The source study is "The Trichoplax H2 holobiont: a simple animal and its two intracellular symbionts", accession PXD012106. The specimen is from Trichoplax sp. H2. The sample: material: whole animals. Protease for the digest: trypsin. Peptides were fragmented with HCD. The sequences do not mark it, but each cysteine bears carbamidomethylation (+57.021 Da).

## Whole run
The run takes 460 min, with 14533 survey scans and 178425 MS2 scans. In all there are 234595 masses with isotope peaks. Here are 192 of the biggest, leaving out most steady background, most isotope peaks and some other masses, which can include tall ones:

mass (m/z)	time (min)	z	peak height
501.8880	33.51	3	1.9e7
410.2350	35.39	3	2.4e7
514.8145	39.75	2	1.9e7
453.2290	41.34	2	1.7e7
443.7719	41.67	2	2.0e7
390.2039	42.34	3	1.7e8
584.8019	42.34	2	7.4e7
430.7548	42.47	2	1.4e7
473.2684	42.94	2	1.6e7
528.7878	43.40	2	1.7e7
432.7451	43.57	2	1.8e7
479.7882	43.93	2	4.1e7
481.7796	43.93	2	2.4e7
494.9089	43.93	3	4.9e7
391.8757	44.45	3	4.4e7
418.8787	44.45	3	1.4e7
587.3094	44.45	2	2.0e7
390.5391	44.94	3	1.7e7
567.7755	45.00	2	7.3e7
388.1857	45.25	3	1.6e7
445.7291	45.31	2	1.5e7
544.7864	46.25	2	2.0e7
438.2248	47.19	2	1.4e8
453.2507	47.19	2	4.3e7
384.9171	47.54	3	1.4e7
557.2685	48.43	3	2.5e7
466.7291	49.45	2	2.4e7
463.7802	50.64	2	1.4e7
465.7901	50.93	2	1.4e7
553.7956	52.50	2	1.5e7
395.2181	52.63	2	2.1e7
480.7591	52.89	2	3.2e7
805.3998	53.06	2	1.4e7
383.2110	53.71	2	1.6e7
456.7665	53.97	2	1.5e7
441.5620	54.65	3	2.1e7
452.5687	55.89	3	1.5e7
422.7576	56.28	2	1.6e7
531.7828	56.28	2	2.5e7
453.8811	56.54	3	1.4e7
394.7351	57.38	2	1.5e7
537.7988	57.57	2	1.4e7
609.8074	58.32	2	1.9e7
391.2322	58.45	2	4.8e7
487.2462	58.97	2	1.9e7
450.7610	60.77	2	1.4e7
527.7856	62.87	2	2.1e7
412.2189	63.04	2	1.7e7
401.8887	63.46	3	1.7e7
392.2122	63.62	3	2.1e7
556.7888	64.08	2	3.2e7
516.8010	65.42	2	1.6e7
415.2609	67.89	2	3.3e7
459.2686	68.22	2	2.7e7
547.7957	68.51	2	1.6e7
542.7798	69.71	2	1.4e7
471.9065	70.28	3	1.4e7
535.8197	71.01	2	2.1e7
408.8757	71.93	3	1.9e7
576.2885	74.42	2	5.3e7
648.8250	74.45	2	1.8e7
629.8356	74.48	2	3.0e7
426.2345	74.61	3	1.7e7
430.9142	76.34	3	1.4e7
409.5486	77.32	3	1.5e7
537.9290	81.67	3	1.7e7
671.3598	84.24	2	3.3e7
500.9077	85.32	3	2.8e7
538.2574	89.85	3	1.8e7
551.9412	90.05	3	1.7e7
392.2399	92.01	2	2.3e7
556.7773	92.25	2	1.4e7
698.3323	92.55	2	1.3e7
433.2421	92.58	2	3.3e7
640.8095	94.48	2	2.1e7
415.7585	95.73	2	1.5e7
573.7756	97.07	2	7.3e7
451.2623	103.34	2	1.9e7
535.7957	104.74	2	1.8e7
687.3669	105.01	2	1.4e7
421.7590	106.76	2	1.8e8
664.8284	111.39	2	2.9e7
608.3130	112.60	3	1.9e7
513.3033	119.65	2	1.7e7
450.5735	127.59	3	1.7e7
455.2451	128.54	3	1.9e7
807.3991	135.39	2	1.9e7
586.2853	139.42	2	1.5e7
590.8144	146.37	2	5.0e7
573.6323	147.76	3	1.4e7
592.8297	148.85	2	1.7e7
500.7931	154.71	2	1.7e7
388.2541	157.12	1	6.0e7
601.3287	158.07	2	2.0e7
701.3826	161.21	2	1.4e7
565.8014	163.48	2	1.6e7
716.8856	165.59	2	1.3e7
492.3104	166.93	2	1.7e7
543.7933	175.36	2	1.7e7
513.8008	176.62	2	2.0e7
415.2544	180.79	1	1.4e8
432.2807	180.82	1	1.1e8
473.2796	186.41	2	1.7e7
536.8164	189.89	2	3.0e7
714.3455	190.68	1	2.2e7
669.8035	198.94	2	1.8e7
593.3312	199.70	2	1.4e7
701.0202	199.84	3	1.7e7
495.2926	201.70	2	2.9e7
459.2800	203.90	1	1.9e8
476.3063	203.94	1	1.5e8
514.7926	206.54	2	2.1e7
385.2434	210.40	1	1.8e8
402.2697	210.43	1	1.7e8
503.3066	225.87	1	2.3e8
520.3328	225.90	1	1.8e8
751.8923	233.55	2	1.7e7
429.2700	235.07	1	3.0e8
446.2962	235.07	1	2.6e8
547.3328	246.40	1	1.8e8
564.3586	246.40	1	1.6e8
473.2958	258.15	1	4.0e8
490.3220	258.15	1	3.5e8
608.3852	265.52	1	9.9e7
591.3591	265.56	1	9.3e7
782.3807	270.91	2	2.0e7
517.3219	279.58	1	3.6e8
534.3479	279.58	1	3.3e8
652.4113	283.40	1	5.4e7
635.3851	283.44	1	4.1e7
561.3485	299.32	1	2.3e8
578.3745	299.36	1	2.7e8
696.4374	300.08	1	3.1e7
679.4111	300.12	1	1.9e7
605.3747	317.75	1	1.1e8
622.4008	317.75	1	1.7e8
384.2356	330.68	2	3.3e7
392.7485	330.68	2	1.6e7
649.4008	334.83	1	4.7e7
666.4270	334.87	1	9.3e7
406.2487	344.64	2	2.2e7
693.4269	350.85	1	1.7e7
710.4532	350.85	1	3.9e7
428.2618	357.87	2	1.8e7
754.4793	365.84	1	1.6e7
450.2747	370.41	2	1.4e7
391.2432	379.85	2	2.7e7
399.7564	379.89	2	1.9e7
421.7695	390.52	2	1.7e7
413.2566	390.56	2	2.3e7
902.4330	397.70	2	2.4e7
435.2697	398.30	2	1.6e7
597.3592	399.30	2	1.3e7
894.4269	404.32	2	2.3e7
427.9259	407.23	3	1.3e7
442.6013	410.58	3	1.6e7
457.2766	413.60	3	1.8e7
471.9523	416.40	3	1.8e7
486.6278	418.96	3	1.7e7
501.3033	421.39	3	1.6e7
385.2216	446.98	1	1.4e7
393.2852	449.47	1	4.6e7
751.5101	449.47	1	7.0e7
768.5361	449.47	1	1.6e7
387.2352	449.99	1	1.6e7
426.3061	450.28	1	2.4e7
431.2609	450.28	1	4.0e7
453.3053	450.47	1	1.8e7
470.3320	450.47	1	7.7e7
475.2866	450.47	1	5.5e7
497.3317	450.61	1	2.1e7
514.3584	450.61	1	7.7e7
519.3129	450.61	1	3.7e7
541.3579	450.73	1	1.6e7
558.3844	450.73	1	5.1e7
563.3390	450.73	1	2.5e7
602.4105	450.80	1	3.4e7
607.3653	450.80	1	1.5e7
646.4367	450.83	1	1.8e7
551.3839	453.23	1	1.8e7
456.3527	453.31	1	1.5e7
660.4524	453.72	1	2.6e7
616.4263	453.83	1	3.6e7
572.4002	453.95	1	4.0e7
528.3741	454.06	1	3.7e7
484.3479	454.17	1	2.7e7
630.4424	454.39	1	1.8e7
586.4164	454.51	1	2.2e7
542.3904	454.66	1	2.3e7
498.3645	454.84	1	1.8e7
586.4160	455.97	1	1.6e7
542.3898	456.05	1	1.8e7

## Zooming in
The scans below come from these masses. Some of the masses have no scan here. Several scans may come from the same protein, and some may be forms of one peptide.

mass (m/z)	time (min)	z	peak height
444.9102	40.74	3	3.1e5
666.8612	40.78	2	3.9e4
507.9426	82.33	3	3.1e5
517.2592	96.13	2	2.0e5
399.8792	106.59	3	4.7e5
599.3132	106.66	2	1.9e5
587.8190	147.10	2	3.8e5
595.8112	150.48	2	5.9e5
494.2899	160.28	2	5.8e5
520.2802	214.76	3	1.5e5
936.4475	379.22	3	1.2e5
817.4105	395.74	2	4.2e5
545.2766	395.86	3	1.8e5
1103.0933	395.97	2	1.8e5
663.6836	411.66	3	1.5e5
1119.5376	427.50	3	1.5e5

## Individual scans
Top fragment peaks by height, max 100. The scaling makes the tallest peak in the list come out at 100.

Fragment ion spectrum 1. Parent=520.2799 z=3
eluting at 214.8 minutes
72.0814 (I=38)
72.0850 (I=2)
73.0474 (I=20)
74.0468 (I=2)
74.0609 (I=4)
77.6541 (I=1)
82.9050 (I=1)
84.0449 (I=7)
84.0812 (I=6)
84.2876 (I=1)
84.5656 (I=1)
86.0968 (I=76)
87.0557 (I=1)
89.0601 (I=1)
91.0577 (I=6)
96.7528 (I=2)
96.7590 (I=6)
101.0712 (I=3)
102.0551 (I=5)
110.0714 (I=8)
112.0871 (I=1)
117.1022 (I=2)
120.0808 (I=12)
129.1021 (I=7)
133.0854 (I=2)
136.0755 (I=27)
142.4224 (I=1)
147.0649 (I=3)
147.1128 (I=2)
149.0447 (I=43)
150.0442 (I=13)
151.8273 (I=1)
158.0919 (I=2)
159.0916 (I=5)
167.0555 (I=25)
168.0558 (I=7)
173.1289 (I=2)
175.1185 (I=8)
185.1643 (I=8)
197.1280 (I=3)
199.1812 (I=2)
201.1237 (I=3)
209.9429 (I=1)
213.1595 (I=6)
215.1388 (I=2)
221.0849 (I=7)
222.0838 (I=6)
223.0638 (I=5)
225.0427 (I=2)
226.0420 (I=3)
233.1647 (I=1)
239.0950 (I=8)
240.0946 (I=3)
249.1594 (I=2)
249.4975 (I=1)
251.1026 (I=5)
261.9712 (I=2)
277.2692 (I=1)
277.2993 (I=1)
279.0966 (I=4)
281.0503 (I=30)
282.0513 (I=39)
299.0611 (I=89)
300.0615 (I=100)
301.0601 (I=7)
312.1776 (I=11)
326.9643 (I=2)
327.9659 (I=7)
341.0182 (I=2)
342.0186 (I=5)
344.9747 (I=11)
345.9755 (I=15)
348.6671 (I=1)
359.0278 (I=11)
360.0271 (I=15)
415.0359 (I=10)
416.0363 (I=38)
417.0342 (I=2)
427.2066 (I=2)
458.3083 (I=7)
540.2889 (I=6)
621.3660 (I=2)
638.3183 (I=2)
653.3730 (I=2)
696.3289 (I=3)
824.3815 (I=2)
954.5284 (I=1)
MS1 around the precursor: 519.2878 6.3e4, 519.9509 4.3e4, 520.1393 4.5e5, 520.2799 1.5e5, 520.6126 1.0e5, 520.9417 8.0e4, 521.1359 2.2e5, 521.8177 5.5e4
Fragment assignments: 175.1185 = y1+ +R | 312.1776 = y2+ +H | 427.2066 = y3+ +D | 540.2889 = y4+ +L | 653.3730 = y5+ +L | 954.5284 = y8+ +SLT | 158.0919 = y1-NH3+ | 72.0814 = imm V | 74.0609 = imm T | 84.0449 = imm Q-NH3 | 86.0968 = imm L/I | 101.0712 = imm Q | 110.0714 = imm H | 112.0871 = imm R-NH3 | 136.0755 = imm Y
Proposed peptide: VQDYVSLTLLDHR
Probability: 90%
Next best: none close

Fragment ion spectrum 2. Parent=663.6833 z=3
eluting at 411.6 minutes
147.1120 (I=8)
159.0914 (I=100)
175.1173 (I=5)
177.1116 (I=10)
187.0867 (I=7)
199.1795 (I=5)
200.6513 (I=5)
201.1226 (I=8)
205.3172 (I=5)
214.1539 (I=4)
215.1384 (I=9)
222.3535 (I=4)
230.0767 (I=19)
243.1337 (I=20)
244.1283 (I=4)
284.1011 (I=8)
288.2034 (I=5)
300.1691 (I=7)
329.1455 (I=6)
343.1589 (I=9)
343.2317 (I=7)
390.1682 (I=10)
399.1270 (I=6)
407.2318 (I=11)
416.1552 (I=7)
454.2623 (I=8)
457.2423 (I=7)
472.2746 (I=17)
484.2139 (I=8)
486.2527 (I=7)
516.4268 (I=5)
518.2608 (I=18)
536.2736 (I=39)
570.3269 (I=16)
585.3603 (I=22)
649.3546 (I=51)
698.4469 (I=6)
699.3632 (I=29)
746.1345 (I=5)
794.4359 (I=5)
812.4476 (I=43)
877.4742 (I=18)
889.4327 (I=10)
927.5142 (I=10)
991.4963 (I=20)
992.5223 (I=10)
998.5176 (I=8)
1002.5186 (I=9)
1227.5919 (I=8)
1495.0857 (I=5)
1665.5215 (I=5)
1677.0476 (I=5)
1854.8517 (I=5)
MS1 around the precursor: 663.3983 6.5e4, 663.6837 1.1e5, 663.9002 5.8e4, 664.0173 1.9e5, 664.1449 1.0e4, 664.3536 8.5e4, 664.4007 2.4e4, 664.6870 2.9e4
Fragment assignments: 147.1120 = y1+ +K | 407.2318 = y3+ +M[+15.9949]I | 536.2736 = y4+ +E | 649.3546 = y5+ +I | 877.4742 = y7+ +DL | 991.4963 = y8+ +N | 244.1283 = b2+ +KD | 457.2423 = b4+ +NV | 570.3269 = b5+ +L | 699.3632 = b6+ +E | 812.4476 = b7+ +L | 998.5176 = b8+ +W | 1227.5919 = b10+ +ND | 343.2317 = y3-CH4SO+ | 472.2746 = y4-CH4SO+ | 518.2608 = y4-H2O+ | 585.3603 = y5-CH4SO+ | 927.5142 = y8-CH4SO+ | 794.4359 = b7-H2O+ | 215.1384 = internal LE-CO | 230.0767 = internal DN | 243.1337 = internal LE | 300.1691 = internal LW | 329.1455 = internal DNV | 343.1589 = internal NDL | 390.1682 = internal IEM[+15.9949] | 416.1552 = internal WND | 159.0914 = imm W
Proposed peptide: KDNVLELWNDLIEM[+15.9949]IK
Probability: 99%
Next best: none close

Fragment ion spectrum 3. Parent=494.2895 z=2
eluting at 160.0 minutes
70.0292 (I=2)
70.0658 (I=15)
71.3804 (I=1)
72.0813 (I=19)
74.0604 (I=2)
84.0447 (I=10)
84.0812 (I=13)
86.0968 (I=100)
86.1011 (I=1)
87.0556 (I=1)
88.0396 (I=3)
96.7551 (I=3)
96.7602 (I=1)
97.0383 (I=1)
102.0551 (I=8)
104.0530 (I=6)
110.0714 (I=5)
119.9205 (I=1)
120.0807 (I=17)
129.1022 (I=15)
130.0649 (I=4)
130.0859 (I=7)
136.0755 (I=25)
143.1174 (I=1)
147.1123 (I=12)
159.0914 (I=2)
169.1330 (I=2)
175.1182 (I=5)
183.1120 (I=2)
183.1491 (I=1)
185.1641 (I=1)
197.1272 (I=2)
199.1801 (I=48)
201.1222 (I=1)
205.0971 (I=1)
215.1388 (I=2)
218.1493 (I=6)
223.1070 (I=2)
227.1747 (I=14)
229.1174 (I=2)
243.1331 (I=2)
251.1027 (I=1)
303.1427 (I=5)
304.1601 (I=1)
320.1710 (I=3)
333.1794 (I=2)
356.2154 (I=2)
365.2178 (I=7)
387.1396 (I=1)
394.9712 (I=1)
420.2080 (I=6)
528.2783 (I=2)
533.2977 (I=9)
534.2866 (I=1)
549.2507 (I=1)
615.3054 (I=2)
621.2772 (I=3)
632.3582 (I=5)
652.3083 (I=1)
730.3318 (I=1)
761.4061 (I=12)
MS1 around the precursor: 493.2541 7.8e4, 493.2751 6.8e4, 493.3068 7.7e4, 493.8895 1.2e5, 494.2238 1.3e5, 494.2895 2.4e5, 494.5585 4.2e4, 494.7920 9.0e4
Fragment assignments: 147.1123 = y1+ +K | 333.1794 = y3+ +GE | 420.2080 = y4+ +S | 533.2977 = y5+ +L | 632.3582 = y6+ +V | 761.4061 = y7+ +E | 227.1747 = b2+ +LL | 356.2154 = b3+ +E | 129.1022 = y1-H2O+ | 130.0859 = y1-NH3+ | 199.1801 = a2+ | 183.1120 = internal LS-H2O | 201.1222 = internal LS | 215.1388 = internal LE-CO | 229.1174 = internal EV | 243.1331 = internal LE | 72.0813 = imm V | 84.0447 = imm E-H2O | 84.0812 = imm K-NH3 | 86.0968 = imm L/I | 102.0551 = imm E
Proposed peptide: LLEVLSGEK
Probability: 99%
Next best: none close

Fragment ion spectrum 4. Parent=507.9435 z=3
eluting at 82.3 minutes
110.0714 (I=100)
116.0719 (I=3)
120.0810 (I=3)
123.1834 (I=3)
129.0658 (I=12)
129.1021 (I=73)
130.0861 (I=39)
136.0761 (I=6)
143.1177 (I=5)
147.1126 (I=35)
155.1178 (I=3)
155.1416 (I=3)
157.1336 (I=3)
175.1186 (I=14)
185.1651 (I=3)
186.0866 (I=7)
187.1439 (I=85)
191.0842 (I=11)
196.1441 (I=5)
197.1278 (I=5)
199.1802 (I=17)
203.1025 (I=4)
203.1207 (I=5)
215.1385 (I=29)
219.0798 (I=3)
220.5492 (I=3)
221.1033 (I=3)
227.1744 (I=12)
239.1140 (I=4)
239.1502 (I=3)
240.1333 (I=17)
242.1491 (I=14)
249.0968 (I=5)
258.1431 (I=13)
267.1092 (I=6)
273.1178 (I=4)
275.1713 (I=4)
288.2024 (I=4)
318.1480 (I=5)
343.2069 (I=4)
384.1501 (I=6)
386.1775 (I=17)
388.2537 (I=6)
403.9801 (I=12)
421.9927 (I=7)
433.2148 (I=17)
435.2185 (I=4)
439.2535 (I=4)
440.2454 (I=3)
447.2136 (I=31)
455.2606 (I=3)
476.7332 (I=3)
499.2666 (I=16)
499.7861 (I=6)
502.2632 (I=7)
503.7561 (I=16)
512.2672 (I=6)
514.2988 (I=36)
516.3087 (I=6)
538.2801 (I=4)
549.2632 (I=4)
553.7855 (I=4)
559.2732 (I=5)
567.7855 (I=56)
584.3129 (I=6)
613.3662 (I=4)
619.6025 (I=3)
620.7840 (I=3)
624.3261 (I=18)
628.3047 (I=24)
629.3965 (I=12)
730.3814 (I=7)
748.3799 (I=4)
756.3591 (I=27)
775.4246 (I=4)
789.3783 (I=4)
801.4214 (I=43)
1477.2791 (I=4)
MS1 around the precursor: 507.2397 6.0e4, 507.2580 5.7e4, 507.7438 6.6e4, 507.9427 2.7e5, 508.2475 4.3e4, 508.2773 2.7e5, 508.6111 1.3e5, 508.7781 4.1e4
Fragment assignments: 147.1126 = y1+ +K | 275.1713 = y2+ +Q | 388.2537 = y3+ +L | 516.3087 = y4+ +Q | 629.3965 = y5+ +L | 386.1775 = b3+ +RND | 499.2666 = b4+ +L | 628.3047 = b5+ +E | 756.3591 = b6+ +Q | 447.2136 = b7++ +H | 503.7561 = b8++ +L | 567.7855 = b9++ +Q | 624.3261 = b10++ +L | 129.1021 = y1-H2O+ | 130.0861 = y1-NH3+ | 258.1431 = y2-NH3+ | 559.2732 = b9-NH3++ | 502.2632 = p-NH3+++ | 242.1491 = internal LQ | 110.0714 = imm H
Proposed peptide: RNDLEQHLQLQK
Probability: 99%
Next best: none close

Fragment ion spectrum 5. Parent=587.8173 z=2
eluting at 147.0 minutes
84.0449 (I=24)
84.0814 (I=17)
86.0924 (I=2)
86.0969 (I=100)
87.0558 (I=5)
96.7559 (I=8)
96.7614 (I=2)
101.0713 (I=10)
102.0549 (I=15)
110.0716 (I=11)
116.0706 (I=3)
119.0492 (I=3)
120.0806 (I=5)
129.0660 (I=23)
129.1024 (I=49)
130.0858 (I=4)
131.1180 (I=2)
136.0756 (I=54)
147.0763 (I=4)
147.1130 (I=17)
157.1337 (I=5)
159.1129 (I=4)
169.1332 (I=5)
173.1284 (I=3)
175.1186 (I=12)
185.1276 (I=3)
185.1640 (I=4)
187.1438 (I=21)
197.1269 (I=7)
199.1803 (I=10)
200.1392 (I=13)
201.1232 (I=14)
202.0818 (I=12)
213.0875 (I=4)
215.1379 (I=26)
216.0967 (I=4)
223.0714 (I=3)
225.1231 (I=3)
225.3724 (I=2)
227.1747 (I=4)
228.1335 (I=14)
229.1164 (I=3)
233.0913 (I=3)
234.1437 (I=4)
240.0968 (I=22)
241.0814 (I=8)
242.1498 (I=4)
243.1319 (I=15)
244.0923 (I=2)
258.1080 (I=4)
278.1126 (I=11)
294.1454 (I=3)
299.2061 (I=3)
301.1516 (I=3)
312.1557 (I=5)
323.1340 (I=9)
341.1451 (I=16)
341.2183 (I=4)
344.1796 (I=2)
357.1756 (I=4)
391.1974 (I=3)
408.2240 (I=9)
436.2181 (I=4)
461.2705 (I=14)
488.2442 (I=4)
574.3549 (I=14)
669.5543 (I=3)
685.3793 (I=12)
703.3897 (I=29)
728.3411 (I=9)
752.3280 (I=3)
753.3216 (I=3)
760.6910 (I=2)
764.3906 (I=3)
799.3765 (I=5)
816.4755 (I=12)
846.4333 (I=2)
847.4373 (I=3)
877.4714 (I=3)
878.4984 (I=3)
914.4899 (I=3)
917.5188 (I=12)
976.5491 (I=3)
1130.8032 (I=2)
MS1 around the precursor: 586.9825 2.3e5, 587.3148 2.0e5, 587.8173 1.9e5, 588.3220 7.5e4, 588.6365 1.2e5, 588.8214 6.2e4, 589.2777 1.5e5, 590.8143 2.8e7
Fragment assignments: 147.1130 = y1+ +K | 461.2705 = y4+ +SNL | 574.3549 = y5+ +L | 703.3897 = y6+ +E | 816.4755 = y7+ +L | 917.5188 = y8+ +T | 258.1080 = b2+ +EQ | 129.1024 = y1-H2O+ | 130.0858 = y1-NH3+ | 685.3793 = y6-H2O+ | 240.0968 = b2-H2O+ | 241.0814 = b2-NH3+ | 341.1451 = b3-H2O+ | 102.0549 = a1+ | 344.1796 = internal TLE | 84.0449 = imm E-H2O | 84.0814 = imm K-NH3 | 86.0969 = imm L/I | 87.0558 = imm N | 101.0713 = imm Q
Proposed peptide: EQTLELSNLK
Probability: 99%
Next best: none close

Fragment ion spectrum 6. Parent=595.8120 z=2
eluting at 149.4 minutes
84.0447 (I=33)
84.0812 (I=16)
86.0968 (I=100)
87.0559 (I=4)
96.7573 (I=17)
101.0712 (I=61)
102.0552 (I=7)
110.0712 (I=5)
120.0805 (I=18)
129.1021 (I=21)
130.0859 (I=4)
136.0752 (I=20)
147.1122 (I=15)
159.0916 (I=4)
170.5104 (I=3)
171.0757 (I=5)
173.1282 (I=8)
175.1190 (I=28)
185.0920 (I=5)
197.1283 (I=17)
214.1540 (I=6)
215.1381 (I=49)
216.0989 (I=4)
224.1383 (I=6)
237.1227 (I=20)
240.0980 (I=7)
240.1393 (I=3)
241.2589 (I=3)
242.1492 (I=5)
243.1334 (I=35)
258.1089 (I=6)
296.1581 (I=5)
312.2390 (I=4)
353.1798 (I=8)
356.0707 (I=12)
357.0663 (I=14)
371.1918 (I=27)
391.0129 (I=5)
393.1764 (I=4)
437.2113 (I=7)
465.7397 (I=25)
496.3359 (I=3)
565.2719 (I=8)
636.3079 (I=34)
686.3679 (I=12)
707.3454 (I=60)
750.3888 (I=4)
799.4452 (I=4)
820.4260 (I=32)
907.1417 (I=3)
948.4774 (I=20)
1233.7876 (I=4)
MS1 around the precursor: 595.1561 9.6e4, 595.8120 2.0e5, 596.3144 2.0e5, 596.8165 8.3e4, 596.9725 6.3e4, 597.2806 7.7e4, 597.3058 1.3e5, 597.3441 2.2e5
Fragment assignments: 175.1190 = y1+ +R | 437.2113 = y3+ +FD | 565.2719 = y4+ +Q | 636.3079 = y5+ +A | 707.3454 = y6+ +A | 820.4260 = y7+ +L | 243.1334 = b2+ +LE | 371.1918 = b3+ +Q | 465.7397 = y8-H2O++ | 353.1798 = b3-H2O+ | 215.1381 = a2+ | 214.1540 = internal QL-CO | 240.0980 = internal EQ-H2O | 242.1492 = internal QL | 258.1089 = internal EQ | 84.0447 = imm E-H2O | 86.0968 = imm L/I | 101.0712 = imm Q | 102.0552 = imm E | 120.0805 = imm F
Proposed peptide: LEQLAAQFDR
Probability: 99%
Next best: none close

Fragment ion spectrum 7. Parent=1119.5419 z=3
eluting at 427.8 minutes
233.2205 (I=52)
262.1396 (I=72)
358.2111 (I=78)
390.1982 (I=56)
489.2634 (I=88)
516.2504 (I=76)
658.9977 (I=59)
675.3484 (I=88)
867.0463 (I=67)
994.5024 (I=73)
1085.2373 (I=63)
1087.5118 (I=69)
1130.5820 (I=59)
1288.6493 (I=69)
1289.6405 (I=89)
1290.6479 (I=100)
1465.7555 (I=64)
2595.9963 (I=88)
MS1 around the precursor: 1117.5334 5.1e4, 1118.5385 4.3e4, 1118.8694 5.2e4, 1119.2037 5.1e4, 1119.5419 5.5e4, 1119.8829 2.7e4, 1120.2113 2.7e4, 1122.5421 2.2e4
Fragment assignments: 262.1396 = y2+ +DK | 390.1982 = y3+ +Q | 489.2634 = y4+ +V | 675.3484 = y5+ +W | 1130.5820 = y9+ | 1288.6493 = y11+ +AS | 516.2504 = b5+
Proposed peptide: VMGEVIENEALMQEYDTLASNLLDWVQDK as its M+3 isotope
Probability: 85%
Next best: none close

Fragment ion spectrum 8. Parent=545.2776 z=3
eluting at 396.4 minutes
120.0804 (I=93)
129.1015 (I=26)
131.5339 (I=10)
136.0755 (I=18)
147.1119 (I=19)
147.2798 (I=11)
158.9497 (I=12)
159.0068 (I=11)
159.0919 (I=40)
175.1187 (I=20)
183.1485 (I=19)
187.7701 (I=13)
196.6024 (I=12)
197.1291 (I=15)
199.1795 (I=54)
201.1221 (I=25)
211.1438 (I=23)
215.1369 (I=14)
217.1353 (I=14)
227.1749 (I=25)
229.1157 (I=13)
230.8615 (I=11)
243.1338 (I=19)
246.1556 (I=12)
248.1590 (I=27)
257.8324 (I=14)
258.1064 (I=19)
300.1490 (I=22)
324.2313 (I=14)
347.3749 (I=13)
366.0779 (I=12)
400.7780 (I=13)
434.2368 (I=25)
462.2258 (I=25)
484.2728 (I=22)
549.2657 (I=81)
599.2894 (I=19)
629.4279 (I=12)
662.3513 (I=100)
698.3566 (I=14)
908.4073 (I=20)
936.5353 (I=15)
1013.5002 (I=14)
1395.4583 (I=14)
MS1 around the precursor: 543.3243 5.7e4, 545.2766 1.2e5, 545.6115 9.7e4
Fragment assignments: 147.1119 = y1+ +K | 248.1590 = y2+ +T | 434.2368 = y3+ +W | 549.2657 = y4+ +D | 662.3513 = y5+ +I | 908.4073 = y7+ +DM | 227.1749 = b2+ +IL | 484.2728 = b4+ +QE | 129.1015 = y1-H2O+ | 199.1795 = a2+ | 201.1221 = internal ID-CO | 215.1369 = internal EL-CO | 229.1157 = internal ID | 243.1338 = internal EL | 258.1064 = internal QE | 159.0919 = imm W
Proposed peptide: ILQELEDMIDWTK
Probability: 99%
Next best: none close

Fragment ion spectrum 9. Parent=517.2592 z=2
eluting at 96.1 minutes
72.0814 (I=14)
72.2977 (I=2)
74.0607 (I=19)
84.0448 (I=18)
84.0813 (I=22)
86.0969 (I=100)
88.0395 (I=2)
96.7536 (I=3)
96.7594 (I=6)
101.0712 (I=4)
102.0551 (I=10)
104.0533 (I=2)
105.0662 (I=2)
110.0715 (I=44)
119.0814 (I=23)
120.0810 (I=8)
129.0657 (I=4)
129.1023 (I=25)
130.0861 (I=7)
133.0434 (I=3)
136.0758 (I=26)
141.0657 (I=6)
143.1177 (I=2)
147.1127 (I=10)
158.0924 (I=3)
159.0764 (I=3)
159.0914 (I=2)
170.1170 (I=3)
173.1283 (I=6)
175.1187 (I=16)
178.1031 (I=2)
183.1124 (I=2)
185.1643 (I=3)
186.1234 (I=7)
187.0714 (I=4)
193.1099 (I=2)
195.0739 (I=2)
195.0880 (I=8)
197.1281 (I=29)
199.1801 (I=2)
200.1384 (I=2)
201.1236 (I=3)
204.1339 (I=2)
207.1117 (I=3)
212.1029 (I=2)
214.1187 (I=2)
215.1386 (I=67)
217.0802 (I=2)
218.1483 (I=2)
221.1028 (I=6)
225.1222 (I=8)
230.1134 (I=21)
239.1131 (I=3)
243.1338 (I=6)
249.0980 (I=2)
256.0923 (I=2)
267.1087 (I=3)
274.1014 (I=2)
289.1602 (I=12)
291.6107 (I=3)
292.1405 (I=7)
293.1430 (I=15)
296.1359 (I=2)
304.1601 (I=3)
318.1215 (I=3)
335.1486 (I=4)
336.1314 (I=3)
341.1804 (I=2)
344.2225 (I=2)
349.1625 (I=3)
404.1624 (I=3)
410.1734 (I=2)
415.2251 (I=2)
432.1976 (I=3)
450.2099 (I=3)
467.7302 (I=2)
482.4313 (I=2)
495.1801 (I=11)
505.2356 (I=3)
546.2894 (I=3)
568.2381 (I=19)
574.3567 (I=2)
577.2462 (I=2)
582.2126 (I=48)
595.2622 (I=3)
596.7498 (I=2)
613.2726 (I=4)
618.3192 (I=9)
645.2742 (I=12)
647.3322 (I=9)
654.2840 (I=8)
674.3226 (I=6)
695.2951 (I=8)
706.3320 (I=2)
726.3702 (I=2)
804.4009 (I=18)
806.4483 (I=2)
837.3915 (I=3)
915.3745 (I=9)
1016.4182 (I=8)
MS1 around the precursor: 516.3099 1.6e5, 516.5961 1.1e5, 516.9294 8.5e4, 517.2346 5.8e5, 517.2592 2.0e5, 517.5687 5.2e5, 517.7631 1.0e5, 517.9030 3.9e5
Fragment assignments: 175.1187 = y1+ +R | 289.1602 = y2+ +N | 505.2356 = y4+ +TD | 618.3192 = y5+ +L | 804.4009 = y6+ +W | 230.1134 = b2+ +TQ | 158.0924 = y1-NH3+ | 212.1029 = b2-H2O+ | 74.0607 = a1+ | 84.0448 = imm Q-NH3 | 86.0969 = imm L/I | 88.0395 = imm D | 101.0712 = imm Q | 159.0914 = imm W
Proposed peptide: TQWLTDNR
Probability: 90%
Next best: none close
Another precursor seems to contribute: ELPGHTGYLSCCR (3+), giving 243.1338 = b2+ | 335.1486 = y2+ | 495.1801 = y3+ | 582.2126 = y4+ | 695.2951 = y5+ | 915.3745 = y7+

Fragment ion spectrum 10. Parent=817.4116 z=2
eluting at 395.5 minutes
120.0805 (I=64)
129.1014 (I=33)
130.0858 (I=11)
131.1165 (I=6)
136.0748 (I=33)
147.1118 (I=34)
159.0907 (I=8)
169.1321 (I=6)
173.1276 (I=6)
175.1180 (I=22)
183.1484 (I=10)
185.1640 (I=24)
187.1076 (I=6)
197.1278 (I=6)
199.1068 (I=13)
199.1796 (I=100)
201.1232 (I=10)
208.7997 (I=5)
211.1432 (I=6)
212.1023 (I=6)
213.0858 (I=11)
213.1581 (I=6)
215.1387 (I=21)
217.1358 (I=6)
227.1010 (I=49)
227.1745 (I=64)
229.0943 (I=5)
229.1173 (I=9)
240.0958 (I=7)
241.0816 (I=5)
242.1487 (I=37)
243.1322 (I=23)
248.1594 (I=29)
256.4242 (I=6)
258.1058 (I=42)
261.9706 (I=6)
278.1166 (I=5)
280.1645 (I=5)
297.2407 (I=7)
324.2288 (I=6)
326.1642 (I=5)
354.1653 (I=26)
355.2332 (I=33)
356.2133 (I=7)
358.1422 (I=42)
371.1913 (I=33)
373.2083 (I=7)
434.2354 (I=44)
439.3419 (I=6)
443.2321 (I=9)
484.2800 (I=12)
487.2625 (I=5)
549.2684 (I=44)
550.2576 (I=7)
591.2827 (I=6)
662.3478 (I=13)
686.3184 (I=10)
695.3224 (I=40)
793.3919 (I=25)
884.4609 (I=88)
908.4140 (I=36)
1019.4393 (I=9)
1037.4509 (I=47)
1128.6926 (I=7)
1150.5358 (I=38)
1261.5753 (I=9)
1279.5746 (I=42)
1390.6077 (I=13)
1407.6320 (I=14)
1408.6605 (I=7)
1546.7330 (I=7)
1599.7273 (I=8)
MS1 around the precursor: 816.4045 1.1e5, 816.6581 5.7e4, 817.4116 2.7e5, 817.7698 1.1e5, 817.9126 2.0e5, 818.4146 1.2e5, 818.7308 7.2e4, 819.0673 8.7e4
The same neutral mass as scan 8, at another charge. Shared peaks include scan 8's b2+, b4+, y1+, y2+, y3+, y4+, y5+ and y7+.
Fragment assignments: 147.1118 = y1+ +K | 248.1594 = y2+ +T | 434.2354 = y3+ +W | 549.2684 = y4+ +D | 662.3478 = y5+ +I | 793.3919 = y6+ +M | 908.4140 = y7+ +D | 1037.4509 = y8+ +E | 1150.5358 = y9+ +L | 1279.5746 = y10+ +E | 1407.6320 = y11+ +Q | 227.1745 = b2+ +IL | 355.2332 = b3+ +Q | 484.2800 = b4+ +E | 129.1014 = y1-H2O+ | 130.0858 = y1-NH3+ | 1019.4393 = y8-H2O+ | 1261.5753 = y10-H2O+ | 1390.6077 = y11-NH3+ | 695.3224 = y11-H2O++ | 199.1796 = a2+ | 201.1232 = internal ID-CO | 215.1387 = internal EL-CO | 229.1173 = internal ID | 240.0958 = internal QE-H2O | 242.1487 = internal LQ | 243.1322 = internal EL | 258.1058 = internal QE | 371.1913 = internal LQE | 159.0907 = imm W
Proposed peptide: ILQELEDMIDWTK
Probability: 99%
Next best: none close

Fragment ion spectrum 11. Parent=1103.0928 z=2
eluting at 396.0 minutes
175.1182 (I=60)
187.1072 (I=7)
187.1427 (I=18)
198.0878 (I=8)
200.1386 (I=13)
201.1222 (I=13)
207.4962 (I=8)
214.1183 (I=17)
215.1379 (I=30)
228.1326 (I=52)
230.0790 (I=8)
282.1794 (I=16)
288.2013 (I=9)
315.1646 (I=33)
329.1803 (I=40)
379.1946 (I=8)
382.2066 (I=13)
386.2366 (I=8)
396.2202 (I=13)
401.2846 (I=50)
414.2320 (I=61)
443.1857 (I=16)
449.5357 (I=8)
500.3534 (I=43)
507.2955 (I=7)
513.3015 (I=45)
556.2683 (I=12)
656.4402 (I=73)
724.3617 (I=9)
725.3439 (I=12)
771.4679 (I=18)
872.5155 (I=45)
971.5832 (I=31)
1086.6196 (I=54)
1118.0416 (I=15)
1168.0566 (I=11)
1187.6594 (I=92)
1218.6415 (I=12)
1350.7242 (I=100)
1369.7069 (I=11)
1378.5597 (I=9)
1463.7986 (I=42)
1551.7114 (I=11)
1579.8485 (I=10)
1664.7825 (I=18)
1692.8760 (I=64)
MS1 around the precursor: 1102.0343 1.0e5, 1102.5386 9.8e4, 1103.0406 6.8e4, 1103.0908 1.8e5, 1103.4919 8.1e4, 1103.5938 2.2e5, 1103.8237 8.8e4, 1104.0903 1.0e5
Fragment assignments: 175.1182 = y1+ +R | 288.2013 = y2+ +I | 401.2846 = y3+ +L | 500.3534 = y4+ +V | 656.4402 = y6+ +GV | 771.4679 = y7+ +D | 872.5155 = y8+ +T | 971.5832 = y9+ +V | 1086.6196 = y10+ +D | 1187.6594 = y11+ +T | 1350.7242 = y12+ +Y | 1463.7986 = y13+ +L | 1692.8760 = y15+ +ND | 187.1072 = b2+ +VS | 414.2320 = b4+ +IN | 513.3015 = b5+ +V | 282.1794 = b3-H2O+ | 396.2202 = b4-H2O+ | 724.3617 = b7-H2O+ | 725.3439 = b7-NH3+ | 386.2366 = a4+ | 200.1386 = internal IN-CO | 201.1222 = internal SI | 214.1183 = internal NV | 228.1326 = internal IN | 315.1646 = internal SIN | 443.1857 = internal NVND
Proposed peptide: VSINVNDLYTDVTDGVVLIR
Probability: 99%
Next best: none close

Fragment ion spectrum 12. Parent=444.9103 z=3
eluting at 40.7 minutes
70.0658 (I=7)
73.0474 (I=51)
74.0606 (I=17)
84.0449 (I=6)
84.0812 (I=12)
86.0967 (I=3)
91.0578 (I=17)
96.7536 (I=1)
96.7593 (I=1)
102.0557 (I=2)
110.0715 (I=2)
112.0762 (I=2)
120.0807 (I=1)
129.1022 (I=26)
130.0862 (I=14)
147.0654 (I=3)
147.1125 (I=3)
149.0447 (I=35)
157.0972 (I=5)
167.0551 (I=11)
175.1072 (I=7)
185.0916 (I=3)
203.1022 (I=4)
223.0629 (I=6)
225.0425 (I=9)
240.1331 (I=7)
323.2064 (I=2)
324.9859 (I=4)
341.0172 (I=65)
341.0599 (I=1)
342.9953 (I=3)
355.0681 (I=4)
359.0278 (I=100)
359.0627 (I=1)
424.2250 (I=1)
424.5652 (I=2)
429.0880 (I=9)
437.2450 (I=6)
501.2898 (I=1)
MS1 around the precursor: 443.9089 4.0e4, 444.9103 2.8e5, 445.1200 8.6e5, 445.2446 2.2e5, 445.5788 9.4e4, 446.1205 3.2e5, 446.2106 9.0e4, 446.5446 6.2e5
Fragment assignments: 147.1125 = y1+ +K | 74.0606 = y1++ | 437.2450 = y7++ | 501.2898 = y8++ +K | 203.1022 = b2+ +TT | 129.1022 = y1-H2O+ | 130.0862 = y1-NH3+ | 185.0916 = b2-H2O+ | 175.1072 = a2+ | 70.0658 = imm P | 84.0449 = imm E-H2O | 84.0812 = imm K-NH3 | 102.0557 = imm E | 120.0807 = imm F
Proposed peptide: TTEKPPKFQEK
Probability: 90%
Next best: none close

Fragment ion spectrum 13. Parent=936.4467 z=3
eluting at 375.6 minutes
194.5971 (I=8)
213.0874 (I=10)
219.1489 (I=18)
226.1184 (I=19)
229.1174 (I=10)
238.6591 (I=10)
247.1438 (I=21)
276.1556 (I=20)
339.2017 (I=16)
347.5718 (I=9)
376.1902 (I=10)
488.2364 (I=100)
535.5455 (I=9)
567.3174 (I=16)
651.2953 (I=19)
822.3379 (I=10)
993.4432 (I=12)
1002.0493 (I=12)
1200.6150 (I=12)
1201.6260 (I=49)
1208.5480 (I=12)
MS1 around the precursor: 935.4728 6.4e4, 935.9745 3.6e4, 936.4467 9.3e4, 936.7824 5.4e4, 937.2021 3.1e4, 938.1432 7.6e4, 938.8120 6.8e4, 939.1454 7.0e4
Fragment assignments: 276.1556 = y2+ +EK | 488.2364 = y4+ +PD | 651.2953 = y5+ +Y | 993.4432 = y8+ +NVE | 339.2017 = internal IPQ | 567.3174 = internal PQLLD
Proposed peptide: VAEESFGIPQLLDAEDVNVEYPDEK as its M+1 isotope
Probability: 50%
Next best: VAEESFGIPQLLDAEDVN[+0.9840]VEYPDEK 5%
The 1 Da shift has two readings: isotope or deamidation.

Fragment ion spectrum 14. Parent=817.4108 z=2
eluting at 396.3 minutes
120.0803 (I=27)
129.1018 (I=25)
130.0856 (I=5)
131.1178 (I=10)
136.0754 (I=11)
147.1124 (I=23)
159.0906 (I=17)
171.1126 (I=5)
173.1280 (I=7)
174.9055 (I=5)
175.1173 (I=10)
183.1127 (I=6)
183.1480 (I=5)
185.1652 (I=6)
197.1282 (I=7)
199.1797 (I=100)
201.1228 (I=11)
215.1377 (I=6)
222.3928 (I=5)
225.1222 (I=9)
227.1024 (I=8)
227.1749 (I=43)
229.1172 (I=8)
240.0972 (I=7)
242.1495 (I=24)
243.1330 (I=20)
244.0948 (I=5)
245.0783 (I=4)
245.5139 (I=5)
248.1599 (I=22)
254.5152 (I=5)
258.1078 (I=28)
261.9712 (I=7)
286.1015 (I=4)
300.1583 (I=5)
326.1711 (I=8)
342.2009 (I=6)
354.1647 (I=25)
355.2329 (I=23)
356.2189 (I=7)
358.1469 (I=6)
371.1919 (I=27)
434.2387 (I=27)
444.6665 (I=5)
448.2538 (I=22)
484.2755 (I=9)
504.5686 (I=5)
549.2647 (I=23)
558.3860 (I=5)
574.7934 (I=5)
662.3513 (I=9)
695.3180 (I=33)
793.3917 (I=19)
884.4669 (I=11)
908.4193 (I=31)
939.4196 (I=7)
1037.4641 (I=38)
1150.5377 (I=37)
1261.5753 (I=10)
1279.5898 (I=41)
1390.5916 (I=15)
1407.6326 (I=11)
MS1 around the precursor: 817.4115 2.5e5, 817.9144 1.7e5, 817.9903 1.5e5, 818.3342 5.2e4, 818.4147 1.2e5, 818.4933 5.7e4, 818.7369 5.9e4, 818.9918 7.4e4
Same precursor as scan 10. The peaks in common include that scan's y4+, y5+, y6+, y7+, y8+, y9+, y10+ and y11+.
Fragment assignments: 147.1124 = y1+ +K | 248.1599 = y2+ +T | 434.2387 = y3+ +W | 549.2647 = y4+ +D | 662.3513 = y5+ +I | 793.3917 = y6+ +M | 908.4193 = y7+ +D | 1037.4641 = y8+ +E | 1150.5377 = y9+ +L | 1279.5898 = y10+ +E | 1407.6326 = y11+ +Q | 227.1749 = b2+ +IL | 355.2329 = b3+ +Q | 484.2755 = b4+ +E | 129.1018 = y1-H2O+ | 130.0856 = y1-NH3+ | 1261.5753 = y10-H2O+ | 695.3180 = y11-H2O++ | 199.1797 = a2+ | 201.1228 = internal ID-CO | 215.1377 = internal EL-CO | 225.1222 = internal EL-H2O | 229.1172 = internal ID | 240.0972 = internal QE-H2O | 242.1495 = internal LQ | 243.1330 = internal EL | 245.0783 = internal ED | 258.1078 = internal QE | 371.1919 = internal LQE | 159.0906 = imm W
Proposed peptide: ILQELEDMIDWTK
Probability: 99%
Next best: none close

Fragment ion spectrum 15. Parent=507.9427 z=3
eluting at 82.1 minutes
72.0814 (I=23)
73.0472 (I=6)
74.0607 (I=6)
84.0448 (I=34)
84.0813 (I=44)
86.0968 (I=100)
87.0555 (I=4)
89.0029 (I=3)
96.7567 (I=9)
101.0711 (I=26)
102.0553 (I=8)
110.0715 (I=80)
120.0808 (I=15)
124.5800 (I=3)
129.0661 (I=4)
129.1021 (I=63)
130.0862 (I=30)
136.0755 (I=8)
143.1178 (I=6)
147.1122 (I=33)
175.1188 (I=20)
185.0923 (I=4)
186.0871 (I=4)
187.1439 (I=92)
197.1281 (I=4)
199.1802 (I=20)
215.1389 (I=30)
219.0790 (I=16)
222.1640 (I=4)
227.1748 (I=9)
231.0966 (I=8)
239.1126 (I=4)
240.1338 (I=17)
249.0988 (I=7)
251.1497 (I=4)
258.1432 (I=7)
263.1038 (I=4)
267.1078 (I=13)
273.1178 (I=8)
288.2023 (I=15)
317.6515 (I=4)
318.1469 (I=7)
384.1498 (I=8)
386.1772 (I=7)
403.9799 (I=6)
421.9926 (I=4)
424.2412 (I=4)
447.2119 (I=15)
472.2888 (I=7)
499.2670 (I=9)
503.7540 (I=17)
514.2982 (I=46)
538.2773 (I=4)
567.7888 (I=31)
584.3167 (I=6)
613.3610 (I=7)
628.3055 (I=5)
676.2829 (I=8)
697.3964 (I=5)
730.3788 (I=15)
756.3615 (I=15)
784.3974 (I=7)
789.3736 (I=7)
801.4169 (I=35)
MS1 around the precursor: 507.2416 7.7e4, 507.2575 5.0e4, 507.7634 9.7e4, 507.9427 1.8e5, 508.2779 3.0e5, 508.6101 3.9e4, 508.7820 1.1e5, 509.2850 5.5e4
The same precursor as scan 4 and at about the same time. Recurring here: that scan's b3+, b4+, b5+, b6+, b7++, b8++, b9++ and y1+.
Fragment assignments: 147.1122 = y1+ +K | 74.0607 = y1++ | 386.1772 = b3+ +RND | 499.2670 = b4+ +L | 628.3055 = b5+ +E | 756.3615 = b6+ +Q | 447.2119 = b7++ +H | 503.7540 = b8++ +L | 567.7888 = b9++ +Q | 129.1021 = y1-H2O+ | 130.0862 = y1-NH3+ | 258.1432 = y2-NH3+ | 84.0448 = imm E-H2O | 84.0813 = imm K-NH3 | 86.0968 = imm L/I | 87.0555 = imm N | 101.0711 = imm Q | 102.0553 = imm E | 110.0715 = imm H
Proposed peptide: RNDLEQHLQLQK
Probability: 99%
Next best: none close

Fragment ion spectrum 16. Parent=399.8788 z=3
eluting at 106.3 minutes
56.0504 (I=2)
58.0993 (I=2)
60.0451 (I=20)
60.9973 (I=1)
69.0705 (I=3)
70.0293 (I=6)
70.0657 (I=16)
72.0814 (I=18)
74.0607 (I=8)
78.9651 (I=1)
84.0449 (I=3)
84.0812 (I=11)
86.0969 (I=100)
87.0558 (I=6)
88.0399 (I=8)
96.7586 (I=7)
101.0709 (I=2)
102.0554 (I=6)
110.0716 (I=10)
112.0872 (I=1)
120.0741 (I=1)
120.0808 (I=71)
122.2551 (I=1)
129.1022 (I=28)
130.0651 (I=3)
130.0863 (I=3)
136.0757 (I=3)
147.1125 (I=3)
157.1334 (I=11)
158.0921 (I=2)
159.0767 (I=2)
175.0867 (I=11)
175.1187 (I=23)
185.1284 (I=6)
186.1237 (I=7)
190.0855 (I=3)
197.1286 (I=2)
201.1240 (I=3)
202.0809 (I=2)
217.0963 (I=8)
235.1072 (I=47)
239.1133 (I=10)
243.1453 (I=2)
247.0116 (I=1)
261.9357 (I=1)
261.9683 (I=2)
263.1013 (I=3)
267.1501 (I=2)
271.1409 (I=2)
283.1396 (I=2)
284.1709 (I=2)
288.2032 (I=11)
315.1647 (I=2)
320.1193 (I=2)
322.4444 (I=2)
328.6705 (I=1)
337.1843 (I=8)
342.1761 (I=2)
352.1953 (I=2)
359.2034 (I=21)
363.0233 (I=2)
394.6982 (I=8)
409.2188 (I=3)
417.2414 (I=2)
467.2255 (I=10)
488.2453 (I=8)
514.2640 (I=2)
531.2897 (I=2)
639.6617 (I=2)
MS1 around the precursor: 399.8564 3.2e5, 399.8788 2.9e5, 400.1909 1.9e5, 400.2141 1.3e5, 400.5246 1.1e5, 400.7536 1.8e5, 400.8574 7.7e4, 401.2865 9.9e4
Fragment assignments: 175.1187 = y1+ +R | 288.2032 = y2+ +I | 417.2414 = y3+ +E | 531.2897 = y4+ +N | 239.1133 = b2+ +TH | 352.1953 = b3+ +L | 467.2255 = b4+ +D | 158.0921 = y1-NH3+ | 514.2640 = y4-NH3+ | 74.0607 = a1+ | 315.1647 = internal LSN | 60.0451 = imm S | 84.0449 = imm E-H2O | 86.0969 = imm L/I | 87.0558 = imm N | 88.0399 = imm D | 102.0554 = imm E | 110.0716 = imm H | 112.0872 = imm R-NH3
Proposed peptide: THLDLSNEIR
Probability: 99%
Next best: none close

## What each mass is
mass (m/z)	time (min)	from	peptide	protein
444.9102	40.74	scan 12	TTEKPPKFQEK	Spectrin beta chain (B3SAT8)
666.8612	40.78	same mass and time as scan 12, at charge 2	TTEKPPKFQEK	Spectrin beta chain (B3SAT8)
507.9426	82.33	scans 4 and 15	RNDLEQHLQLQK	Spectrin beta chain (B3SAT8)
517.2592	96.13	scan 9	TQWLTDNR	Spectrin beta chain (B3SAT8)
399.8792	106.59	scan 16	THLDLSNEIR	Spectrin beta chain (B3SAT8)
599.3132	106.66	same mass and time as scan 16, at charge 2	THLDLSNEIR	Spectrin beta chain (B3SAT8)
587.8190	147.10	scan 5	EQTLELSNLK	Spectrin beta chain (B3SAT8)
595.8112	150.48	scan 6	LEQLAAQFDR	Spectrin beta chain (B3SAT8)
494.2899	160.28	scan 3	LLEVLSGEK	Spectrin beta chain (B3SAT8)
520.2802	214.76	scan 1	VQDYVSLTLLDHR	Spectrin beta chain (B3SAT8)
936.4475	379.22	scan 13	VAEESFGIPQLLDAEDVNVEYPDEK as its M+1 isotope (uncertain)	Spectrin beta chain (B3SAT8), if the peptide is right
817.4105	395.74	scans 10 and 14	ILQELEDMIDWTK	Spectrin beta chain (B3SAT8)
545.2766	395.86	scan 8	ILQELEDMIDWTK	Spectrin beta chain (B3SAT8)
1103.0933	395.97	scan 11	VSINVNDLYTDVTDGVVLIR	Spectrin beta chain (B3SAT8)
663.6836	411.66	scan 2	KDNVLELWNDLIEM[+15.9949]IK	Spectrin beta chain (B3SAT8)
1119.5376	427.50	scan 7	VMGEVIENEALMQEYDTLASNLLDWVQDK as its M+3 isotope	Spectrin beta chain (B3SAT8)

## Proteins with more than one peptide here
- Scans 1, 2, 3, 4, 5, 6, 7, 8, 9, 10, 11, 12, 14, 15 and 16: 12 peptides of Spectrin beta chain (TRIADDRAFT_32414, B3SAT8, Trichoplax adhaerens). These scans cover residues 46-74, 269-297, 325-335, 396-405, 411-418, 479-494, 497-521, 637-646, 648-660 and 766-775 of its 2211 residues. Scan 13 may belong here too.